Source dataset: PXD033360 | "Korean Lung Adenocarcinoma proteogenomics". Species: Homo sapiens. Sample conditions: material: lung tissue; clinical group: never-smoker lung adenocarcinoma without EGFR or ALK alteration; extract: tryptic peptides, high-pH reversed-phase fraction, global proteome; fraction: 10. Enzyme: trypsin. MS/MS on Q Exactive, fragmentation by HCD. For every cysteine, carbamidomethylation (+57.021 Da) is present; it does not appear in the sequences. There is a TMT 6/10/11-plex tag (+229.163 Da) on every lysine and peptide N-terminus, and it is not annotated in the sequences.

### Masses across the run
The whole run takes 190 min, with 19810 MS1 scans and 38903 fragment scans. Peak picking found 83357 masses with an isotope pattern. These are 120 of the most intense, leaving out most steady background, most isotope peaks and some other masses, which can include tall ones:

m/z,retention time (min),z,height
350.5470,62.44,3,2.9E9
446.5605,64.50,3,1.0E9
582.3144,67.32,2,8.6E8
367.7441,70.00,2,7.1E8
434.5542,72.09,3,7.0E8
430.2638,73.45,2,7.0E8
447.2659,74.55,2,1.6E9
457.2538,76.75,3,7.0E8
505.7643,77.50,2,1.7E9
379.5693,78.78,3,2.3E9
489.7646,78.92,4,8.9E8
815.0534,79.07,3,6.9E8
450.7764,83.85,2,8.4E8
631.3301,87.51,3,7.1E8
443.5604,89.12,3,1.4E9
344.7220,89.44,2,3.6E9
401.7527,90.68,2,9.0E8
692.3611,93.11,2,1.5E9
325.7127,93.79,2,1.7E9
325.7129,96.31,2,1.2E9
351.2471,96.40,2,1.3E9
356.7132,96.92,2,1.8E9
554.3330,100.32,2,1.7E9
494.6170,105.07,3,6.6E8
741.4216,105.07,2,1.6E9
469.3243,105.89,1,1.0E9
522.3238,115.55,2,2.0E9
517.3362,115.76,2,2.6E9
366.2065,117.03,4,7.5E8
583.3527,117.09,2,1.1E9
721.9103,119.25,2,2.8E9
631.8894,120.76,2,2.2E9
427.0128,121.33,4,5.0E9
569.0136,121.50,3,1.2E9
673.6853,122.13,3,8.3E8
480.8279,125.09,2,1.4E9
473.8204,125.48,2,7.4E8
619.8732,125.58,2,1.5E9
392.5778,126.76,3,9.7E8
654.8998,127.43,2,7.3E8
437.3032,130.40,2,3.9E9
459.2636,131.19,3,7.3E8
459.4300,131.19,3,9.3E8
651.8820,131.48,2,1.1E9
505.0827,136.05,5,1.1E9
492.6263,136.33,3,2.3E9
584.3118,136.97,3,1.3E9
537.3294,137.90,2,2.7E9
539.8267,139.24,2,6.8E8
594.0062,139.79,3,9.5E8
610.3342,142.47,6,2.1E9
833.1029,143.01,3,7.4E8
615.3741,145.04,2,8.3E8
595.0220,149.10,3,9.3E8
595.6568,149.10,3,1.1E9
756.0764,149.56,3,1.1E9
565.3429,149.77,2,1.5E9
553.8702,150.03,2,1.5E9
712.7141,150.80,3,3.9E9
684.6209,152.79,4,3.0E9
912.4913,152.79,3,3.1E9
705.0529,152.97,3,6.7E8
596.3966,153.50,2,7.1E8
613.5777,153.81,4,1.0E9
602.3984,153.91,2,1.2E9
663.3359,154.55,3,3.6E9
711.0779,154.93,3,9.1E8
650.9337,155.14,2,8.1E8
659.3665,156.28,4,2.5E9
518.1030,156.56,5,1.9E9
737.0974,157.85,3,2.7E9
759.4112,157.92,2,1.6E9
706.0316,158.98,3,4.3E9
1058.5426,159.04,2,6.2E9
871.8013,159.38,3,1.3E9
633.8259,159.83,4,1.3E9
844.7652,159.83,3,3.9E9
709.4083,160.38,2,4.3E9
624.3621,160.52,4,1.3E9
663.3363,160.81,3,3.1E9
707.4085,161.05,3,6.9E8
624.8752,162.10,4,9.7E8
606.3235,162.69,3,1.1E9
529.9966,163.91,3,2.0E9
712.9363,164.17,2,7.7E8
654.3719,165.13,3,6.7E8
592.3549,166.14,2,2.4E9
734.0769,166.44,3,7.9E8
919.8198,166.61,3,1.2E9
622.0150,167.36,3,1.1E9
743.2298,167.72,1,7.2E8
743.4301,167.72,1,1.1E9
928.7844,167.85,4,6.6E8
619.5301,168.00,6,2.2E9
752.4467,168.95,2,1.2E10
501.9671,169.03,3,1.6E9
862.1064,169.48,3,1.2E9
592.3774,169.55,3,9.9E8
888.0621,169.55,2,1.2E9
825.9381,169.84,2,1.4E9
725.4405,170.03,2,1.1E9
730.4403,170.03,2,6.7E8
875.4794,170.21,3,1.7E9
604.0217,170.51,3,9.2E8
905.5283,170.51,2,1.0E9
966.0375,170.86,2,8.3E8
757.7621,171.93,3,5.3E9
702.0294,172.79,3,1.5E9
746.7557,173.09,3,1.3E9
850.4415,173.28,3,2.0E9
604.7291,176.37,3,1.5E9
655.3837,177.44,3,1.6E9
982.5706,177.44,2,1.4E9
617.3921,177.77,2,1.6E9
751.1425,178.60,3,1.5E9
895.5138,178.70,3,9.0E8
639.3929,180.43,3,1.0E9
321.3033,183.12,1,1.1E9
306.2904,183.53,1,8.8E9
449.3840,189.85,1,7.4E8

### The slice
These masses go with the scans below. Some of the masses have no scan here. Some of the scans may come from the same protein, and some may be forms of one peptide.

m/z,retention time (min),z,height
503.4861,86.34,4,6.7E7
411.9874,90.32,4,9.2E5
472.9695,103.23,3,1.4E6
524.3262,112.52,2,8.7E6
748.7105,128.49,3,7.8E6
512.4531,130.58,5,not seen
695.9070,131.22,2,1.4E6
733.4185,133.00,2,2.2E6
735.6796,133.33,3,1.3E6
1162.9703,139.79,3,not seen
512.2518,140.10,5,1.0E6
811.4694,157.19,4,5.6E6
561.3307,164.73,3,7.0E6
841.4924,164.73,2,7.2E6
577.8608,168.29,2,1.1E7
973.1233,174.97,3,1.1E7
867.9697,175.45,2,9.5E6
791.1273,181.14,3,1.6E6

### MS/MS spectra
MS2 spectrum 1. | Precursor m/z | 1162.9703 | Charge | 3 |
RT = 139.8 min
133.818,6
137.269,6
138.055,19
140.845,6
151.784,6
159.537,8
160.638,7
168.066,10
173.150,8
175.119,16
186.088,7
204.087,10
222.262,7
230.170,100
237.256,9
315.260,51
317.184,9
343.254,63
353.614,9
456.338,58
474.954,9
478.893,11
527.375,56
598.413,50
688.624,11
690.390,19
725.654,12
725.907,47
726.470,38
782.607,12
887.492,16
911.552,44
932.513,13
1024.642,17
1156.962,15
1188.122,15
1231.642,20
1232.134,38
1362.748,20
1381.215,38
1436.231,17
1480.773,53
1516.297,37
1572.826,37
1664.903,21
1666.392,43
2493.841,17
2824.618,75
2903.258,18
Peak annotations: [(175.119, "y1 +R"), (887.492, "y8"), (690.390, "y13++"), (725.907, "y14++ +A"), (1188.122, "y24++"), (1231.642, "y25++ +S"), (343.254, "b1 +I"), (456.338, "b2 +L"), (527.375, "b3 +A"), (598.413, "b4 +A"), (726.470, "b5 +Q"), (911.552, "b7 +GQ"), (1024.642, "b8 +L"), (1362.748, "y13-NH3"), (1436.231, "y29-NH3++"), (315.260, "a1"), (1156.962, "precursor-NH3+++"), (186.088, "int. QG"), (230.170, "tag ion"), (1232.134, "y25++ M+1")]
Best match: ILAAQGQLSAQGGAQPSVEAPAAPRPTATQLTR with an M+1 precursor, 0.65; ILAAQGQLSAQ[Deamidated]GGAQPSVEAPAAPRPTATQLTR, 0.10; ILAAQGQLSAQGGAQ[Deamidated]PSVEAPAAPRPTATQLTR, 0.05
Protein: Mitochondrial glutamate carrier 1 (SLC25A22, Q9H936)

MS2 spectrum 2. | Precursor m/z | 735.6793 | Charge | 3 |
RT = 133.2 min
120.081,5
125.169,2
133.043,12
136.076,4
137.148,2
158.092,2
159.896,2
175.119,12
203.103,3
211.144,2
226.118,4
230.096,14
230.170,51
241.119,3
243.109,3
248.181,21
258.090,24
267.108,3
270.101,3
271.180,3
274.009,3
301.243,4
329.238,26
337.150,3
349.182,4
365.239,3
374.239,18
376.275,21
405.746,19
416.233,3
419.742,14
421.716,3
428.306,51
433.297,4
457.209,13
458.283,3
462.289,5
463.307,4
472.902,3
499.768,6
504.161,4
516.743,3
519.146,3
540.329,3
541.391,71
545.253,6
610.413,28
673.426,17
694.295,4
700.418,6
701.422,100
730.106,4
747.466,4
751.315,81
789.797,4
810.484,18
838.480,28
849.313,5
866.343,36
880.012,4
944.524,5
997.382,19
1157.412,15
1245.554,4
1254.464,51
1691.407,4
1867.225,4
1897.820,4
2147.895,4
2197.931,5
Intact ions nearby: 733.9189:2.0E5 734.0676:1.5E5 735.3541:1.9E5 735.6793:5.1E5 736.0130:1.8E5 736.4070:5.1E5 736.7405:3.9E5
Peak annotations: [(175.119, "y1 +R"), (349.182, "y3 +SS"), (694.295, "y6 +GQC"), (751.315, "y7 +G"), (866.343, "y8 +N[Deamidated]"), (997.382, "y9 +M"), (1157.412, "y10 +C"), (1254.464, "y11 +P"), (329.238, "b1 +V"), (428.306, "b2 +V"), (541.391, "b3 +I"), (701.422, "b4 +C"), (838.480, "b5 +H"), (419.742, "b5++"), (158.092, "y1-NH3"), (849.313, "y8-NH3"), (301.243, "a1"), (673.426, "a4"), (810.484, "a5"), (211.144, "int. LP"), (230.096, "int. PC-CO"), (243.109, "int. GGQ"), (258.090, "int. PC"), (504.161, "int. PCMN[Deamidated]"), (133.043, "imm. C(cam)"), (230.170, "tag ion")]
Best match: VVICHLPCMN[Deamidated]GGQCSSR, 0.99
Protein: Latent-transforming growth factor beta-binding protein 1 (LTBP1, Q14766)

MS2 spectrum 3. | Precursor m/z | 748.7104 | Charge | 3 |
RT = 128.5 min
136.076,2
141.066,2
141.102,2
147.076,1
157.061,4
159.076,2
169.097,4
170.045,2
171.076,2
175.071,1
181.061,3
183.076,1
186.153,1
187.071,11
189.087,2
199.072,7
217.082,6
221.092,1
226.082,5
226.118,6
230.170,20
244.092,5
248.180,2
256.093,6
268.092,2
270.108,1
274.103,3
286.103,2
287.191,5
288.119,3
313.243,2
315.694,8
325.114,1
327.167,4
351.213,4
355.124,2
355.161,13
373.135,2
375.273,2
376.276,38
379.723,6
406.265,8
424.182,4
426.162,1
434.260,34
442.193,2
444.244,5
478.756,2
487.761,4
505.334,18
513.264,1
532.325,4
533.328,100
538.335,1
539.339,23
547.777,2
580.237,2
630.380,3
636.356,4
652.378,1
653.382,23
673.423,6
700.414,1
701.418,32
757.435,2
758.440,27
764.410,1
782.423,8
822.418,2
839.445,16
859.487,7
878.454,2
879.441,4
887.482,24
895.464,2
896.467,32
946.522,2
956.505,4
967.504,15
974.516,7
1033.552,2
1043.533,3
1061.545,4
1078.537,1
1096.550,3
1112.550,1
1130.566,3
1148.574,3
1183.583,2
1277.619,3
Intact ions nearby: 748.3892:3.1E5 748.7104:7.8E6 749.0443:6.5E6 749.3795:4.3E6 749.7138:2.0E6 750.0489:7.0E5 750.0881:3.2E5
Peak annotations: [(376.276, "y1 +K"), (539.339, "y2 +Y"), (653.382, "y3 +N"), (782.423, "y4 +E"), (839.445, "y5 +G"), (896.467, "y6 +G"), (967.504, "y7 +A"), (1096.550, "y8 +E"), (1183.583, "y9 +S"), (287.191, "b1 +G"), (434.260, "b2 +F"), (533.328, "b3 +V"), (630.380, "b4 +P"), (701.418, "b5 +A"), (758.440, "b6 +G"), (887.482, "b7 +E"), (974.516, "b8 +S"), (1061.545, "b9 +S"), (1148.574, "b10 +S"), (1277.619, "b11 +E"), (636.356, "y3-NH3"), (764.410, "y4-H2O"), (822.418, "y5-NH3"), (878.454, "y6-H2O"), (879.441, "y6-NH3"), (1078.537, "y8-H2O"), (956.505, "b8-H2O"), (1043.533, "b9-H2O"), (1130.566, "b10-H2O"), (406.265, "a2"), (505.334, "a3"), (673.423, "a5"), (859.487, "a7"), (946.522, "a8"), (1033.552, "a9"), (141.102, "int. PA-CO"), (147.076, "int. SS-CO"), (157.061, "int. SS-H2O"), (159.076, "int. GE-CO"), (169.097, "int. PA"), (175.071, "int. SS"), (187.071, "int. GE"), (189.087, "int. ES-CO"), (199.072, "int. ES-H2O"), (217.082, "int. ES"), (226.082, "int. EN-H2O"), (226.118, "int. PAG"), (244.092, "int. EN"), (256.093, "int. GES-H2O"), (270.108, "int. SEA-H2O"), (274.103, "int. GES"), (288.119, "int. SEA"), (355.161, "int. PAGE"), (442.193, "int. PAGES"), (136.076, "imm. Y"), (230.170, "tag ion")]
Best match: GFVPAGESSSEAGGENYK, 0.99
Protein: Latent-transforming growth factor beta-binding protein 1 (LTBP1, Q14766)

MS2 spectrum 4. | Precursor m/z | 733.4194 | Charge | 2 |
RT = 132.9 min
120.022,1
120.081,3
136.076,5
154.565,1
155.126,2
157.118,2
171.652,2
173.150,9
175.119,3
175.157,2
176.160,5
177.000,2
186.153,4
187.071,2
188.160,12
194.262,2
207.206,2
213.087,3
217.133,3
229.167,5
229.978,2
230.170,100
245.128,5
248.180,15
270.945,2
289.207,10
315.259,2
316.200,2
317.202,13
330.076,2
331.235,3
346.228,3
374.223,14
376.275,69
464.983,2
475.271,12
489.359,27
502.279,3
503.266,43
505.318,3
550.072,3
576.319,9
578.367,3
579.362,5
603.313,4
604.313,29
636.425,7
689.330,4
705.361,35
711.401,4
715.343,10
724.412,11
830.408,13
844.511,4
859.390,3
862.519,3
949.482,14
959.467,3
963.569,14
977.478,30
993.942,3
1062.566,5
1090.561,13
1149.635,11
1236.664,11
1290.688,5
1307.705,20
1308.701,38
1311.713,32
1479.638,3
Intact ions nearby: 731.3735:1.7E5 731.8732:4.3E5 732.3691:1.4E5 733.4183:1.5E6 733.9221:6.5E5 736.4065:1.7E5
Peak annotations: [(376.275, "y1 +K"), (489.359, "y2 +L"), (636.425, "y3 +F"), (862.519, "y5 +EP"), (963.569, "y6 +T"), (1149.635, "y8 +GE"), (317.202, "b1 +S"), (374.223, "b2 +G"), (503.266, "b3 +E"), (604.313, "b4 +T"), (830.408, "b6 +EP"), (977.478, "b7 +F"), (1090.561, "b8 +L"), (844.511, "y5-H2O"), (715.343, "b5-H2O"), (959.467, "b7-H2O"), (289.207, "a1"), (346.228, "a2"), (475.271, "a3"), (576.319, "a4"), (949.482, "a7"), (1062.566, "a8"), (724.412, "precursor-H2O++"), (187.071, "int. GE"), (217.133, "int. PF-CO"), (245.128, "int. PF"), (120.081, "imm. F"), (230.170, "tag ion")]
Best match: SGETEPFLK, 0.99
Protein: B-cell CLL/lymphoma 9-like protein (BCL9L, Q86UU0)

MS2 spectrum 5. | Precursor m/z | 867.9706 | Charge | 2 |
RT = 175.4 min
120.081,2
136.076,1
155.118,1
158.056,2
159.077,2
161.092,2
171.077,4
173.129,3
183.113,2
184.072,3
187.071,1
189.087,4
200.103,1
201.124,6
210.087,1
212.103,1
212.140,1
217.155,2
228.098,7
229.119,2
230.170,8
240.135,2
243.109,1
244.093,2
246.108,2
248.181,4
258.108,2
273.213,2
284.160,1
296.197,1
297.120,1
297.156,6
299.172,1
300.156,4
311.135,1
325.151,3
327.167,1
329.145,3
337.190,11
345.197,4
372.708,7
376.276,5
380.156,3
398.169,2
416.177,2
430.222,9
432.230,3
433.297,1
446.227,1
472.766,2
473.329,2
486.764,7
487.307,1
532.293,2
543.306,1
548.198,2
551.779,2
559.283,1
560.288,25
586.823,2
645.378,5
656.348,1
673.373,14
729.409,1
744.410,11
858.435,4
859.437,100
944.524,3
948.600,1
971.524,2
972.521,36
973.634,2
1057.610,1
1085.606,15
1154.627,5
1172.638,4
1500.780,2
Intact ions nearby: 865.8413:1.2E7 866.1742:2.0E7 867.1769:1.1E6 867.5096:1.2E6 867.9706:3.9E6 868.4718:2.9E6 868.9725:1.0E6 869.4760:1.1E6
Peak annotations: [(217.155, "y2 +VV"), (345.197, "b1 +D"), (432.230, "b2 +S"), (560.288, "b3 +Q"), (673.373, "b4 +I"), (744.410, "b5 +A"), (859.437, "b6 +D"), (972.521, "b7 +I"), (1085.606, "b8 +L"), (1172.638, "b9 +S"), (656.348, "b4-NH3"), (1154.627, "b9-H2O"), (1500.780, "b13-H2O"), (532.293, "a3"), (645.378, "a4"), (944.524, "a7"), (1057.610, "a8"), (159.077, "int. GT"), (161.092, "int. ST-CO"), (171.077, "int. ST-H2O"), (173.129, "int. LS-CO"), (183.113, "int. LS-H2O"), (187.071, "int. AD"), (189.087, "int. ST"), (201.124, "int. LS"), (228.098, "int. TSG-H2O"), (229.119, "int. DI"), (246.108, "int. TSG"), (300.156, "int. IAD"), (230.170, "tag ion")]
Best match: DSQIADILSTSGTVV, 0.99
Protein: Syntenin-1 (SDCBP, O00560)

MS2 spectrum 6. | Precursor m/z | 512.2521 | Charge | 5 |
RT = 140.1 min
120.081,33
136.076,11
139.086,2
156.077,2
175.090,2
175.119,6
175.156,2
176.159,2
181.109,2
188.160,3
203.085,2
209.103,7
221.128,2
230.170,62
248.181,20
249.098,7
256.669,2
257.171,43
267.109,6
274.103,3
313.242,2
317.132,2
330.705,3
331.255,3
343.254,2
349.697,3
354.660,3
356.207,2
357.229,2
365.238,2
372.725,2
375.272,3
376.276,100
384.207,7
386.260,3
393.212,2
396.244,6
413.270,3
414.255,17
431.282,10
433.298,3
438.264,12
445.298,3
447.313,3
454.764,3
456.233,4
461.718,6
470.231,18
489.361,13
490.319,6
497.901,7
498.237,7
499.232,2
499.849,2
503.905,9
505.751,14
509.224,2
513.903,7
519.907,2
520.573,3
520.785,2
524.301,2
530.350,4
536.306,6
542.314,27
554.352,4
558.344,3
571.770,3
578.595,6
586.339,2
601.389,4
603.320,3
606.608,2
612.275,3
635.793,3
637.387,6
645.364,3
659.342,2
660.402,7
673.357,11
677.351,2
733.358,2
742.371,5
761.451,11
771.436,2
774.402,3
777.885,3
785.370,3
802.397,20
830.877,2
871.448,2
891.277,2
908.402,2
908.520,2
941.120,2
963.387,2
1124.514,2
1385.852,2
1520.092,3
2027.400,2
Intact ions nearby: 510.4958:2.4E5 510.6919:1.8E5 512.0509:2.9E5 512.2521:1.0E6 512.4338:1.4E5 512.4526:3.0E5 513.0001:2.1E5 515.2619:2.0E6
Peak annotations: [(376.276, "y1 +K"), (257.171, "y2++ +H"), (660.402, "y3 +F"), (330.705, "y3++"), (761.451, "y4 +T"), (908.520, "y5 +F"), (454.764, "y5++"), (414.255, "b2 +PS"), (542.314, "b3 +Q"), (673.357, "b4 +M"), (802.397, "b5 +E"), (470.231, "b6++ +H"), (505.751, "b7++ +A"), (635.793, "b9++ +ME"), (396.244, "b2-H2O"), (524.301, "b3-H2O"), (785.370, "b5-NH3"), (461.718, "b6-NH3++"), (1124.514, "b8-NH3"), (386.260, "a2"), (645.364, "a4"), (774.402, "a5"), (175.090, "int. AM-CO"), (181.109, "int. HA-CO"), (203.085, "int. AM"), (209.103, "int. HA"), (249.098, "int. EH-H2O"), (267.109, "int. EH"), (120.081, "imm. F"), (230.170, "tag ion")]
Best match: PSQMEHAMETMM[Oxidation]FTFHK, 0.50; PSQMEHAMETM[Oxidation]MFTFHK, 0.40
Protein: Protein S100-A10 (S100A10, P60903)

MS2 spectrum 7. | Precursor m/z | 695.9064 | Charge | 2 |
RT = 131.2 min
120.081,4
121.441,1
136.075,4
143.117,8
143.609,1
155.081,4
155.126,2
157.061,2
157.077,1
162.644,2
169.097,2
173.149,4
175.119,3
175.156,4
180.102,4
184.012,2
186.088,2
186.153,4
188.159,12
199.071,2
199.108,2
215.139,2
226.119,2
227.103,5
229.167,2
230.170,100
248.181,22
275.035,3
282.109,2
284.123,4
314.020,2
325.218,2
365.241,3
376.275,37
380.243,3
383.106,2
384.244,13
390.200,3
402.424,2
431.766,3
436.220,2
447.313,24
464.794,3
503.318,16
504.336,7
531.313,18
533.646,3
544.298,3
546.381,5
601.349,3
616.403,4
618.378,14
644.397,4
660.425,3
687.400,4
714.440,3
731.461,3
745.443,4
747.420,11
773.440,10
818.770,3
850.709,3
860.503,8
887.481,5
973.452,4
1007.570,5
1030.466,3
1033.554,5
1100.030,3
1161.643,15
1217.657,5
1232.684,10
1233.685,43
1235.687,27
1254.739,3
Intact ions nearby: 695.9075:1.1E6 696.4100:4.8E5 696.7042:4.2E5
Peak annotations: [(376.275, "y1 +K"), (504.336, "y2 +Q"), (618.378, "y3 +N"), (747.420, "y4 +E"), (860.503, "y5 +L"), (1007.570, "y6 +F"), (384.244, "b2 +PG"), (531.313, "b3 +F"), (644.397, "b4 +L"), (773.440, "b5 +E"), (887.481, "b6 +N"), (601.349, "y3-NH3"), (503.318, "a3"), (616.403, "a4"), (745.443, "a5"), (687.400, "precursor-NH3++"), (390.200, "int. FLE"), (120.081, "imm. F"), (230.170, "tag ion")]
Best match: PGFLENQK, 0.99
Protein: Protein S100-A10 (S100A10, P60903)

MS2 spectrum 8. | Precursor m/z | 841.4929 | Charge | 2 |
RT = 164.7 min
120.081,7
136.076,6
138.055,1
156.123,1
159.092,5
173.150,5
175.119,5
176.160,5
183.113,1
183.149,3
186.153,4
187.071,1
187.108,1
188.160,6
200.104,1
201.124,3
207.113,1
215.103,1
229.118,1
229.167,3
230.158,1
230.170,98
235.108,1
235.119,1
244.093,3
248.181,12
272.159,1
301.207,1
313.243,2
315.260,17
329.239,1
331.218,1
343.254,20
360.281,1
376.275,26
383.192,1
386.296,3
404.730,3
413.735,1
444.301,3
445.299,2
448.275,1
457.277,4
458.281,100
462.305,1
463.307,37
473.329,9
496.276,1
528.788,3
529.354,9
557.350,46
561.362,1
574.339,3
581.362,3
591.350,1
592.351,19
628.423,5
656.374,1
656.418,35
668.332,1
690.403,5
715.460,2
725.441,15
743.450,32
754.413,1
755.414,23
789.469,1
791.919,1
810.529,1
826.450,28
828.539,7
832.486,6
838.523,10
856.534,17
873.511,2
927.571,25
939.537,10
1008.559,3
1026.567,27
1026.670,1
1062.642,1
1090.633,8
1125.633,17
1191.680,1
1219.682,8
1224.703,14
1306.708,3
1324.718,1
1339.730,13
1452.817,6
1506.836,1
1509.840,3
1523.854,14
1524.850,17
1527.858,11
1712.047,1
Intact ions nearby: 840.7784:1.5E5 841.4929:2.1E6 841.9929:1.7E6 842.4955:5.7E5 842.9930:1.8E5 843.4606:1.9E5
Peak annotations: [(376.275, "y1 +K"), (463.307, "y2 +S"), (592.351, "y3 +E"), (755.414, "y4 +Y"), (826.450, "y5 +A"), (939.537, "y6 +L"), (1026.567, "y7 +S"), (1125.633, "y8 +V"), (1224.703, "y9 +V"), (1339.730, "y10 +D"), (343.254, "b1 +L"), (458.281, "b2 +D"), (557.350, "b3 +V"), (656.418, "b4 +V"), (743.450, "b5 +S"), (856.534, "b6 +L"), (927.571, "b7 +A"), (1090.633, "b8 +Y"), (1219.682, "b9 +E"), (1306.708, "b10 +S"), (445.299, "y2-H2O"), (574.339, "y3-H2O"), (1008.559, "y7-H2O"), (725.441, "b5-H2O"), (838.523, "b6-H2O"), (315.260, "a1"), (529.354, "a3"), (628.423, "a4"), (715.460, "a5"), (828.539, "a6"), (1062.642, "a8"), (1191.680, "a9"), (832.486, "precursor-H2O++"), (183.113, "int. SL-H2O"), (187.108, "int. VS"), (201.124, "int. SL"), (207.113, "int. AY-CO"), (215.103, "int. DV"), (235.108, "int. AY"), (272.159, "int. SLA"), (136.076, "imm. Y"), (230.170, "tag ion")]
Best match: LDVVSLAYESK, 0.99
Protein: Apolipoprotein L2 (APOL2, Q9BQE5)

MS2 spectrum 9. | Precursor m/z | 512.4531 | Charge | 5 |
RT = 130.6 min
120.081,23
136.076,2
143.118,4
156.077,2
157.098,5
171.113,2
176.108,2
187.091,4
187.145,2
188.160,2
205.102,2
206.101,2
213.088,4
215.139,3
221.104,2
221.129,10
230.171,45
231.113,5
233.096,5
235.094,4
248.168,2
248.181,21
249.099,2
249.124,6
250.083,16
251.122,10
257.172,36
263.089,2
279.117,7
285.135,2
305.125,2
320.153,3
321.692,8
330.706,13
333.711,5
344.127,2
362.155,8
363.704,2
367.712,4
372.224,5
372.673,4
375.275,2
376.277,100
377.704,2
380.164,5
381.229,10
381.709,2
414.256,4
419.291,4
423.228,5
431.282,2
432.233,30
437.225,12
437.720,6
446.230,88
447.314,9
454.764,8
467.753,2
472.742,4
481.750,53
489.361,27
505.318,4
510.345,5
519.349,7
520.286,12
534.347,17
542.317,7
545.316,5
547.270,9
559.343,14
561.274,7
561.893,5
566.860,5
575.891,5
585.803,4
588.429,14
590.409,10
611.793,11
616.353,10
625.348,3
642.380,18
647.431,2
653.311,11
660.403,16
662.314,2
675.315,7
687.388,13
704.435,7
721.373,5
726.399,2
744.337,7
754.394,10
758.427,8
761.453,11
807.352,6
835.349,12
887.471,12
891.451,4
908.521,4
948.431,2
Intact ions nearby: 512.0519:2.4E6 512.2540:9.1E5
Peak annotations: [(376.277, "y1 +K"), (257.172, "y2++ +H"), (660.403, "y3 +F"), (330.706, "y3++"), (761.453, "y4 +T"), (381.229, "y4++"), (908.521, "y5 +F"), (454.764, "y5++"), (520.286, "y6++ +M"), (585.803, "y7++ +M"), (744.337, "y16+++"), (414.256, "b2 +PS"), (542.317, "b3 +Q"), (372.224, "y4-H2O++"), (625.348, "b4-CH4SO"), (754.394, "b5-CH4SO"), (891.451, "b6-CH4SO"), (362.155, "int. MFT-H2O"), (380.164, "int. MFT"), (120.081, "imm. F"), (230.171, "tag ion")]
Best match: PSQM[Oxidation]EHAMETMMFTFHK with an M+1 precursor, 0.55; PSQMEHAM[Oxidation]ETMMFTFHK with an M+1 precursor, 0.25; PSQMEHAMETM[Oxidation]MFTFHK with an M+1 precursor, 0.05
Protein: Protein S100-A10 (S100A10, P60903)

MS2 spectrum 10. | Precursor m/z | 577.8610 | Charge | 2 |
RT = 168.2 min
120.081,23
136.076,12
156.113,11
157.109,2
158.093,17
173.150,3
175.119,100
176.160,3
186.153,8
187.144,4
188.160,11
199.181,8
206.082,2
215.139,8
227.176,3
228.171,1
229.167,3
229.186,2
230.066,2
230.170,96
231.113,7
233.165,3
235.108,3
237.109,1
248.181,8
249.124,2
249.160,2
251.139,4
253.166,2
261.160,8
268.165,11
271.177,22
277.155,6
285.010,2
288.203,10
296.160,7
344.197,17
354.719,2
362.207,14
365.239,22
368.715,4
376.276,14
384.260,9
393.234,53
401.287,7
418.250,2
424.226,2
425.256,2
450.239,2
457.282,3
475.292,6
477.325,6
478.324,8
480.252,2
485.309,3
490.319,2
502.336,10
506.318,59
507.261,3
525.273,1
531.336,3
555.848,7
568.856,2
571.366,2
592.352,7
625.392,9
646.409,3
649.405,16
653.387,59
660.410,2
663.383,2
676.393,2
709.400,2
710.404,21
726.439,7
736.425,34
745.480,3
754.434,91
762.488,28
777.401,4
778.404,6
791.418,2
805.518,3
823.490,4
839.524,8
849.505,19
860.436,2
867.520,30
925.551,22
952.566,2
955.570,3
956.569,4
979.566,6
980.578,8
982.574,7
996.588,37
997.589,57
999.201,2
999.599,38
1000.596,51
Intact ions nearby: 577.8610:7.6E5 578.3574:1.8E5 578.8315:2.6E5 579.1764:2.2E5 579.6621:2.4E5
Peak annotations: [(175.119, "y1 +R"), (288.203, "y2 +I"), (401.287, "y3 +L"), (502.336, "y4 +T"), (649.405, "y5 +F"), (762.488, "y6 +L"), (393.234, "b1 +Y"), (506.318, "b2 +L"), (653.387, "b3 +F"), (754.434, "b4 +T"), (867.520, "b5 +L"), (157.109, "y1-H2O"), (158.093, "y1-NH3"), (271.177, "y2-NH3"), (384.260, "y3-NH3"), (485.309, "y4-NH3"), (736.425, "b4-H2O"), (849.505, "b5-H2O"), (365.239, "a1"), (478.324, "a2"), (625.392, "a3"), (726.439, "a4"), (839.524, "a5"), (568.856, "precursor-H2O++"), (187.144, "int. TL-CO"), (199.181, "int. LI-CO"), (215.139, "int. TL"), (227.176, "int. LI"), (231.113, "int. FT-H2O"), (233.165, "int. LF-CO"), (249.124, "int. FT"), (261.160, "int. LF"), (344.197, "int. LFT-H2O"), (362.207, "int. LFT"), (475.292, "int. LFTL"), (120.081, "imm. F"), (136.076, "imm. Y"), (230.170, "tag ion")]
Best match: YLFTLIR, 0.99
Protein: Nuclear pore complex protein Nup107 (NUP107, P57740)

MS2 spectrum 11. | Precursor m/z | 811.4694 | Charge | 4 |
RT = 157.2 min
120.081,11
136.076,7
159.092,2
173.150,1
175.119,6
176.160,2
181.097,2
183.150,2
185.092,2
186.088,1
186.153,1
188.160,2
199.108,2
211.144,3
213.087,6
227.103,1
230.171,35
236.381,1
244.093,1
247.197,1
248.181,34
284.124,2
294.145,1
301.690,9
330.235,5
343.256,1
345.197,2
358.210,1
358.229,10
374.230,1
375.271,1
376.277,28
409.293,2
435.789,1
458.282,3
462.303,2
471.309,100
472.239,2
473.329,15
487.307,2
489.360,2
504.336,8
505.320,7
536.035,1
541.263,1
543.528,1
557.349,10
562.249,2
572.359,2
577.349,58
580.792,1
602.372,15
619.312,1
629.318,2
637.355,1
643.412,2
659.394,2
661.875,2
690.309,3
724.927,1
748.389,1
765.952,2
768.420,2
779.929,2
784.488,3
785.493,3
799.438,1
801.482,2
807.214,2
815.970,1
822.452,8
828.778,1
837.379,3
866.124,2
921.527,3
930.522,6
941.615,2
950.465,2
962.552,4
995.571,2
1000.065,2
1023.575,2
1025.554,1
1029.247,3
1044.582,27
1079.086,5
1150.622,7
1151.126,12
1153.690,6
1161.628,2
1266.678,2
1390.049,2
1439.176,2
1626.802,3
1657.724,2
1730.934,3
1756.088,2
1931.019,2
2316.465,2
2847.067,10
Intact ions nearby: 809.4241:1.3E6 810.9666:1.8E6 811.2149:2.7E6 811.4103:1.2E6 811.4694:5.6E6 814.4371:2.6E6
Peak annotations: [(376.277, "y1 +K"), (504.336, "y2 +Q"), (435.789, "y5++ +PIR"), (941.615, "y6 +A"), (1153.690, "y8 +PD"), (577.349, "y8++"), (358.229, "b1 +Q"), (471.309, "b2 +L"), (572.359, "b3 +T"), (659.394, "b4 +S"), (822.452, "b5 +Y"), (921.527, "b6 +V"), (765.952, "b12++"), (930.522, "b15++ +VTE"), (1044.582, "b17++ +LD"), (1150.622, "b19++ +PD"), (487.307, "y2-NH3"), (643.412, "y3-NH3"), (330.235, "a1"), (183.150, "int. PL-CO"), (185.092, "int. DP-CO"), (211.144, "int. PL"), (213.087, "int. DP"), (284.124, "int. PDA"), (136.076, "imm. Y"), (230.171, "tag ion"), (1151.126, "b19++ M+1")]
Best match: QLTSYVGSVRPLVTELDPDAPIRQK with an M+2 precursor, 0.99
Protein: Nuclear pore complex protein Nup107 (NUP107, P57740)

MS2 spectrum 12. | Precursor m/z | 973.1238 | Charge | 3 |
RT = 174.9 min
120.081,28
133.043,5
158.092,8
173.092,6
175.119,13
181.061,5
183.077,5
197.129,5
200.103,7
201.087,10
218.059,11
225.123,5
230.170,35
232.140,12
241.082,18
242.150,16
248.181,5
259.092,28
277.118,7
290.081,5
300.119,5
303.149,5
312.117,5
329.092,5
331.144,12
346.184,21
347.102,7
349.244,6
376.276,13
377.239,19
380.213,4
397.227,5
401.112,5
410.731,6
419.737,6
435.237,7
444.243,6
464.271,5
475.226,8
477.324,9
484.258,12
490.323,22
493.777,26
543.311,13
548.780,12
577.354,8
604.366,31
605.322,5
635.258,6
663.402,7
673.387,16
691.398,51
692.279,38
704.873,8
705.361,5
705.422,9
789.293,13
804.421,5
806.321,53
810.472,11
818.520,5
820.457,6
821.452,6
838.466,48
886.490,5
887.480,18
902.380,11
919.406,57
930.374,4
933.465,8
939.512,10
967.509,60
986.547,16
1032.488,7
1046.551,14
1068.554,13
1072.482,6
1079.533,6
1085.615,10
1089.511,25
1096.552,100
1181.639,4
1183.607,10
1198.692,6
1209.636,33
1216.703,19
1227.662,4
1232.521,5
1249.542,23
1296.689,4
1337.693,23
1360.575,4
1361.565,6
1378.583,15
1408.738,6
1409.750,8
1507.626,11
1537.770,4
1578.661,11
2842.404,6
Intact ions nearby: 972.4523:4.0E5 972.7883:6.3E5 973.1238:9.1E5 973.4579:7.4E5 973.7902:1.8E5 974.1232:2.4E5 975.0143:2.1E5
Peak annotations: [(175.119, "y1 +R"), (232.140, "y2 +G"), (346.184, "y3 +N"), (475.226, "y4 +E"), (635.258, "y5 +C"), (692.279, "y6 +G"), (806.321, "y7 +N"), (919.406, "y8 +L"), (1032.488, "y9 +I"), (1089.511, "y10 +G"), (1249.542, "y11 +C"), (1378.583, "y12 +E"), (1507.626, "y13 +E"), (1578.661, "y14 +A"), (377.239, "b1 +F"), (490.323, "b2 +L"), (604.366, "b3 +N"), (691.398, "b4 +S"), (838.466, "b5 +F"), (967.509, "b6 +E"), (1096.552, "b7 +E"), (1209.636, "b8 +L"), (1337.693, "b9 +Q"), (1408.738, "b10 +A"), (1537.770, "b11 +E"), (158.092, "y1-NH3"), (789.293, "y7-NH3"), (902.380, "y8-NH3"), (1072.482, "y10-NH3"), (1232.521, "y11-NH3"), (1360.575, "y12-H2O"), (1361.565, "y12-NH3"), (673.387, "b4-H2O"), (820.457, "b5-H2O"), (1079.533, "b7-NH3"), (349.244, "a1"), (663.402, "a4"), (810.472, "a5"), (939.512, "a6"), (1068.554, "a7"), (1181.639, "a8"), (173.092, "int. AE-CO"), (183.077, "int. AE-H2O"), (200.103, "int. QA"), (201.087, "int. AE"), (218.059, "int. CG"), (241.082, "int. EE-H2O"), (242.150, "int. LQ"), (259.092, "int. EE"), (277.118, "int. FE"), (290.081, "int. EC"), (329.092, "int. ECG-H2O"), (331.144, "int. CGI"), (347.102, "int. ECG"), (120.081, "imm. F"), (133.043, "imm. C(cam)"), (230.170, "tag ion"), (1409.750, "b10 M+1")]
Best match: FLNSFEELQAEECGILNGCENGR with an M+2 precursor, 0.99
Protein: Latent-transforming growth factor beta-binding protein 1 (LTBP1, Q14766)

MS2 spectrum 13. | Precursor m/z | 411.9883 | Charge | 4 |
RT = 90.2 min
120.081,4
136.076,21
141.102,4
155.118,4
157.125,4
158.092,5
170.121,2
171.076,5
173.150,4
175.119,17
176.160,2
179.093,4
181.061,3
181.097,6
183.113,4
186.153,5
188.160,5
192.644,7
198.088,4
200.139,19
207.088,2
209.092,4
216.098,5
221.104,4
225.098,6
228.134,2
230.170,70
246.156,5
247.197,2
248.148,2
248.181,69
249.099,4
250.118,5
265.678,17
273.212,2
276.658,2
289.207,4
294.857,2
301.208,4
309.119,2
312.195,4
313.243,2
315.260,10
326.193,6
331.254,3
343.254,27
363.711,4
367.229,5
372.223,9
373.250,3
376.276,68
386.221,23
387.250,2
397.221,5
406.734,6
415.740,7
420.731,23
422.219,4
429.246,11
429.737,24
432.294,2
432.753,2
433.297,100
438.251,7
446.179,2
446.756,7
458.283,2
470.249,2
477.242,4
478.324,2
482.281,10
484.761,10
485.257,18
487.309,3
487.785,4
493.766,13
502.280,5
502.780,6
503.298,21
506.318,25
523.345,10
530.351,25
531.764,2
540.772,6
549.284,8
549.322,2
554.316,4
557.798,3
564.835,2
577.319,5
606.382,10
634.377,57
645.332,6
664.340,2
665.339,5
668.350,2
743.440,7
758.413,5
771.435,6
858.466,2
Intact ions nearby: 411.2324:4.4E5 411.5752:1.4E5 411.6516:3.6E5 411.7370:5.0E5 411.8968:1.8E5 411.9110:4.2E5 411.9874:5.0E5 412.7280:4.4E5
Peak annotations: [(376.276, "y1 +K"), (433.297, "y2 +G"), (530.351, "y3 +P"), (265.678, "y3++"), (343.254, "b1 +L"), (506.318, "b2 +Y"), (634.377, "b3 +Q"), (771.435, "b4 +H"), (386.221, "b4++"), (858.466, "b5 +S"), (429.737, "b5++"), (493.766, "b6++ +Q"), (557.798, "b7++ +Q"), (420.731, "b5-H2O++"), (484.761, "b6-H2O++"), (485.257, "b6-NH3++"), (549.284, "b7-NH3++"), (315.260, "a1"), (478.324, "a2"), (606.382, "a3"), (743.440, "a4"), (198.088, "int. SQ-H2O"), (207.088, "int. HS-H2O"), (216.098, "int. SQ"), (225.098, "int. HS"), (136.076, "imm. Y"), (230.170, "tag ion")]
Best match: LYQHSQQPGK with an M+1 precursor, 0.99
Protein: Latent-transforming growth factor beta-binding protein 1 (LTBP1, Q14766)

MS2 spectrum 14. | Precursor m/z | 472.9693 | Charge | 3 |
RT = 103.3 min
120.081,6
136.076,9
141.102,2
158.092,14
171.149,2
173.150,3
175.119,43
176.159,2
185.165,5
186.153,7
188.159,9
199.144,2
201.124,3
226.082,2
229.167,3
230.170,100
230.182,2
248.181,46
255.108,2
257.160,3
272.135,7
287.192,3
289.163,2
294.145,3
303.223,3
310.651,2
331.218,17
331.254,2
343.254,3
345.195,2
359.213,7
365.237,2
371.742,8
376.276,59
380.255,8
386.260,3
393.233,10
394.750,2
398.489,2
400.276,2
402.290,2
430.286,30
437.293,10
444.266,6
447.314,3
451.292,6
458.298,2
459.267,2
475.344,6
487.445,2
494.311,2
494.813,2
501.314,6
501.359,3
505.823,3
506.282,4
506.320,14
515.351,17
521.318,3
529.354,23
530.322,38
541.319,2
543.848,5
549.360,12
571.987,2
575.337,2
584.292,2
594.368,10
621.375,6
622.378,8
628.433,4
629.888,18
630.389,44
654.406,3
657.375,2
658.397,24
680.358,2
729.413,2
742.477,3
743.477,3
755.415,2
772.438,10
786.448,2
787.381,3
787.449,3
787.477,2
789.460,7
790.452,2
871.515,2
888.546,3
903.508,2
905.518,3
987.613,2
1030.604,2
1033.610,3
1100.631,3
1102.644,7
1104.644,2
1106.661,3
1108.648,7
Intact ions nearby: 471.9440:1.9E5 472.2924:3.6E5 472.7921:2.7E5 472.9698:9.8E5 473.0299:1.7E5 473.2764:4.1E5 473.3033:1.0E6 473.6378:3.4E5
Peak annotations: [(376.276, "y1 +K"), (380.255, "y4++ +NIR"), (888.546, "y5 +E"), (987.613, "y6 +V"), (494.311, "y6++"), (543.848, "y7++ +V"), (331.218, "b1 +T"), (430.286, "b2 +V"), (529.354, "b3 +V"), (658.397, "b4 +E"), (772.438, "b5 +N"), (521.318, "b7++ +IR"), (515.351, "y2-NH3"), (628.433, "y3-NH3"), (742.477, "y4-NH3"), (371.742, "y4-NH3++"), (871.515, "y5-NH3"), (755.415, "b5-NH3"), (303.223, "a1"), (402.290, "a2"), (501.359, "a3"), (230.170, "tag ion"), (494.813, "y6++ M+1")]
Best match: TVVENIRK, 0.99
Protein: Nuclear pore complex protein Nup107 (NUP107, P57740)

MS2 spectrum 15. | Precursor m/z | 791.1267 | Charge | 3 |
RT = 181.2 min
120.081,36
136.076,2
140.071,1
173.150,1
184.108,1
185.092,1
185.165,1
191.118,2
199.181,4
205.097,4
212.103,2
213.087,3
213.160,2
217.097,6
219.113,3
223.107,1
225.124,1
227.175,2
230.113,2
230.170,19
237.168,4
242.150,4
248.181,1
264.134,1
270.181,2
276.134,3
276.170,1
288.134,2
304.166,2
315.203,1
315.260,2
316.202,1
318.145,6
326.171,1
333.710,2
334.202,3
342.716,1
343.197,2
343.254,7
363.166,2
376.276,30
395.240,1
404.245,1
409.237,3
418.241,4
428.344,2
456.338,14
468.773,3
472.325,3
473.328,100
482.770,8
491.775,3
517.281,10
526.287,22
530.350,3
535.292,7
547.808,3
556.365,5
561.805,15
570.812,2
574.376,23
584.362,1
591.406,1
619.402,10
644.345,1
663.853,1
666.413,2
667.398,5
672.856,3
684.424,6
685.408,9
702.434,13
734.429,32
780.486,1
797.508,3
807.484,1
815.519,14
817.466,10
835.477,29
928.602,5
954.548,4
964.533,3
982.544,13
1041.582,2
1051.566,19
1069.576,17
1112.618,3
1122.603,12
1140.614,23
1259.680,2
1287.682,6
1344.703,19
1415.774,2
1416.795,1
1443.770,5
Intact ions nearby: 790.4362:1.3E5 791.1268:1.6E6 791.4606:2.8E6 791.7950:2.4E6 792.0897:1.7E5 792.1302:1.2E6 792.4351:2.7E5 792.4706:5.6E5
Peak annotations: [(376.276, "y1 +K"), (473.328, "y2 +P"), (237.168, "y2++"), (574.376, "y3 +T"), (702.434, "y4 +Q"), (815.519, "y5 +L"), (928.602, "y6 +I"), (343.254, "b1 +L"), (456.338, "b2 +L"), (619.402, "b3 +Y"), (734.429, "b4 +D"), (835.477, "b5 +T"), (982.544, "b6 +F"), (1069.576, "b7 +S"), (1140.614, "b8 +A"), (1287.682, "b9 +F"), (1344.703, "b10 +G"), (1443.770, "b11 +V"), (556.365, "y3-H2O"), (684.424, "y4-H2O"), (685.408, "y4-NH3"), (342.716, "y4-H2O++"), (797.508, "y5-H2O"), (817.466, "b5-H2O"), (964.533, "b6-H2O"), (1051.566, "b7-H2O"), (1122.603, "b8-H2O"), (315.260, "a1"), (428.344, "a2"), (591.406, "a3"), (807.484, "a5"), (954.548, "a6"), (1041.582, "a7"), (1112.618, "a8"), (1259.680, "a9"), (1415.774, "a11"), (185.165, "int. VI-CO"), (191.118, "int. AF-CO"), (199.181, "int. IL-CO"), (205.097, "int. FG"), (212.103, "int. QT-H2O"), (213.160, "int. VI"), (219.113, "int. AF"), (227.175, "int. IL"), (230.113, "int. QT"), (242.150, "int. LQ"), (270.181, "int. GVI"), (276.134, "int. AFG"), (304.166, "int. FGV"), (343.197, "int. LQT"), (363.166, "int. SAFG"), (120.081, "imm. F"), (136.076, "imm. Y"), (230.170, "tag ion")]
Best match: LLYDTFSAFGVILQTPK, 0.99
Protein: Splicing factor 3B subunit 4 (SF3B4, Q15427)

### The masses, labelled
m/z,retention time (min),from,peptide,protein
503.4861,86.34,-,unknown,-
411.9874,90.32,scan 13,LYQHSQQPGK with an M+1 precursor,LTBP1
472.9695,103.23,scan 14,TVVENIRK,NUP107
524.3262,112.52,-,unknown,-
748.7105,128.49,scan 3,GFVPAGESSSEAGGENYK,LTBP1
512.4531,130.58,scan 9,PSQM[Oxidation]EHAMETMMFTFHK with an M+1 precursor (site uncertain),S100A10
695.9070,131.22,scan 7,PGFLENQK,S100A10
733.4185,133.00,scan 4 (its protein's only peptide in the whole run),SGETEPFLK,BCL9L (rests on one peptide)
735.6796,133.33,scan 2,VVICHLPCMN[Deamidated]GGQCSSR,LTBP1
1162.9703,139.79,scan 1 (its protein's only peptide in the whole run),ILAAQGQLSAQGGAQPSVEAPAAPRPTATQLTR with an M+1 precursor (modification uncertain),SLC25A22 (rests on one peptide)
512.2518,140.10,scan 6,PSQMEHAMETMM[Oxidation]FTFHK (site uncertain),S100A10
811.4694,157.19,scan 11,QLTSYVGSVRPLVTELDPDAPIRQK with an M+2 precursor,NUP107
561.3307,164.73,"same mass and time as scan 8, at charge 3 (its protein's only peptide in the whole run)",LDVVSLAYESK,APOL2 (rests on one peptide)
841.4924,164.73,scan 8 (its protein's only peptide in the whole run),LDVVSLAYESK,APOL2 (rests on one peptide)
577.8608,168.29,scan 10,YLFTLIR,NUP107
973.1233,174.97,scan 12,FLNSFEELQAEECGILNGCENGR with an M+2 precursor,LTBP1
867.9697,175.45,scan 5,DSQIADILSTSGTVV,SDCBP
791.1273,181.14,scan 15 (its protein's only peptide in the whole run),LLYDTFSAFGVILQTPK,SF3B4 (rests on one peptide)

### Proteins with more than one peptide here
- Scans 2, 3, 12 and 13: 4 peptides of Latent-transforming growth factor beta-binding protein 1 (LTBP1, Q14766). These scans cover residues 400-416, 442-451, 1406-1423 and 1613-1635 of its 1721 residues.
- Scans 6, 7 and 9: 2 peptides of Protein S100-A10 (S100A10, P60903). These scans cover residues 2-18 and 40-47 of its 97 residues.
- Scans 10, 11 and 14: 3 peptides of Nuclear pore complex protein Nup107 (NUP107, P57740). These scans cover residues 308-332, 349-355 and 638-645 of its 925 residues.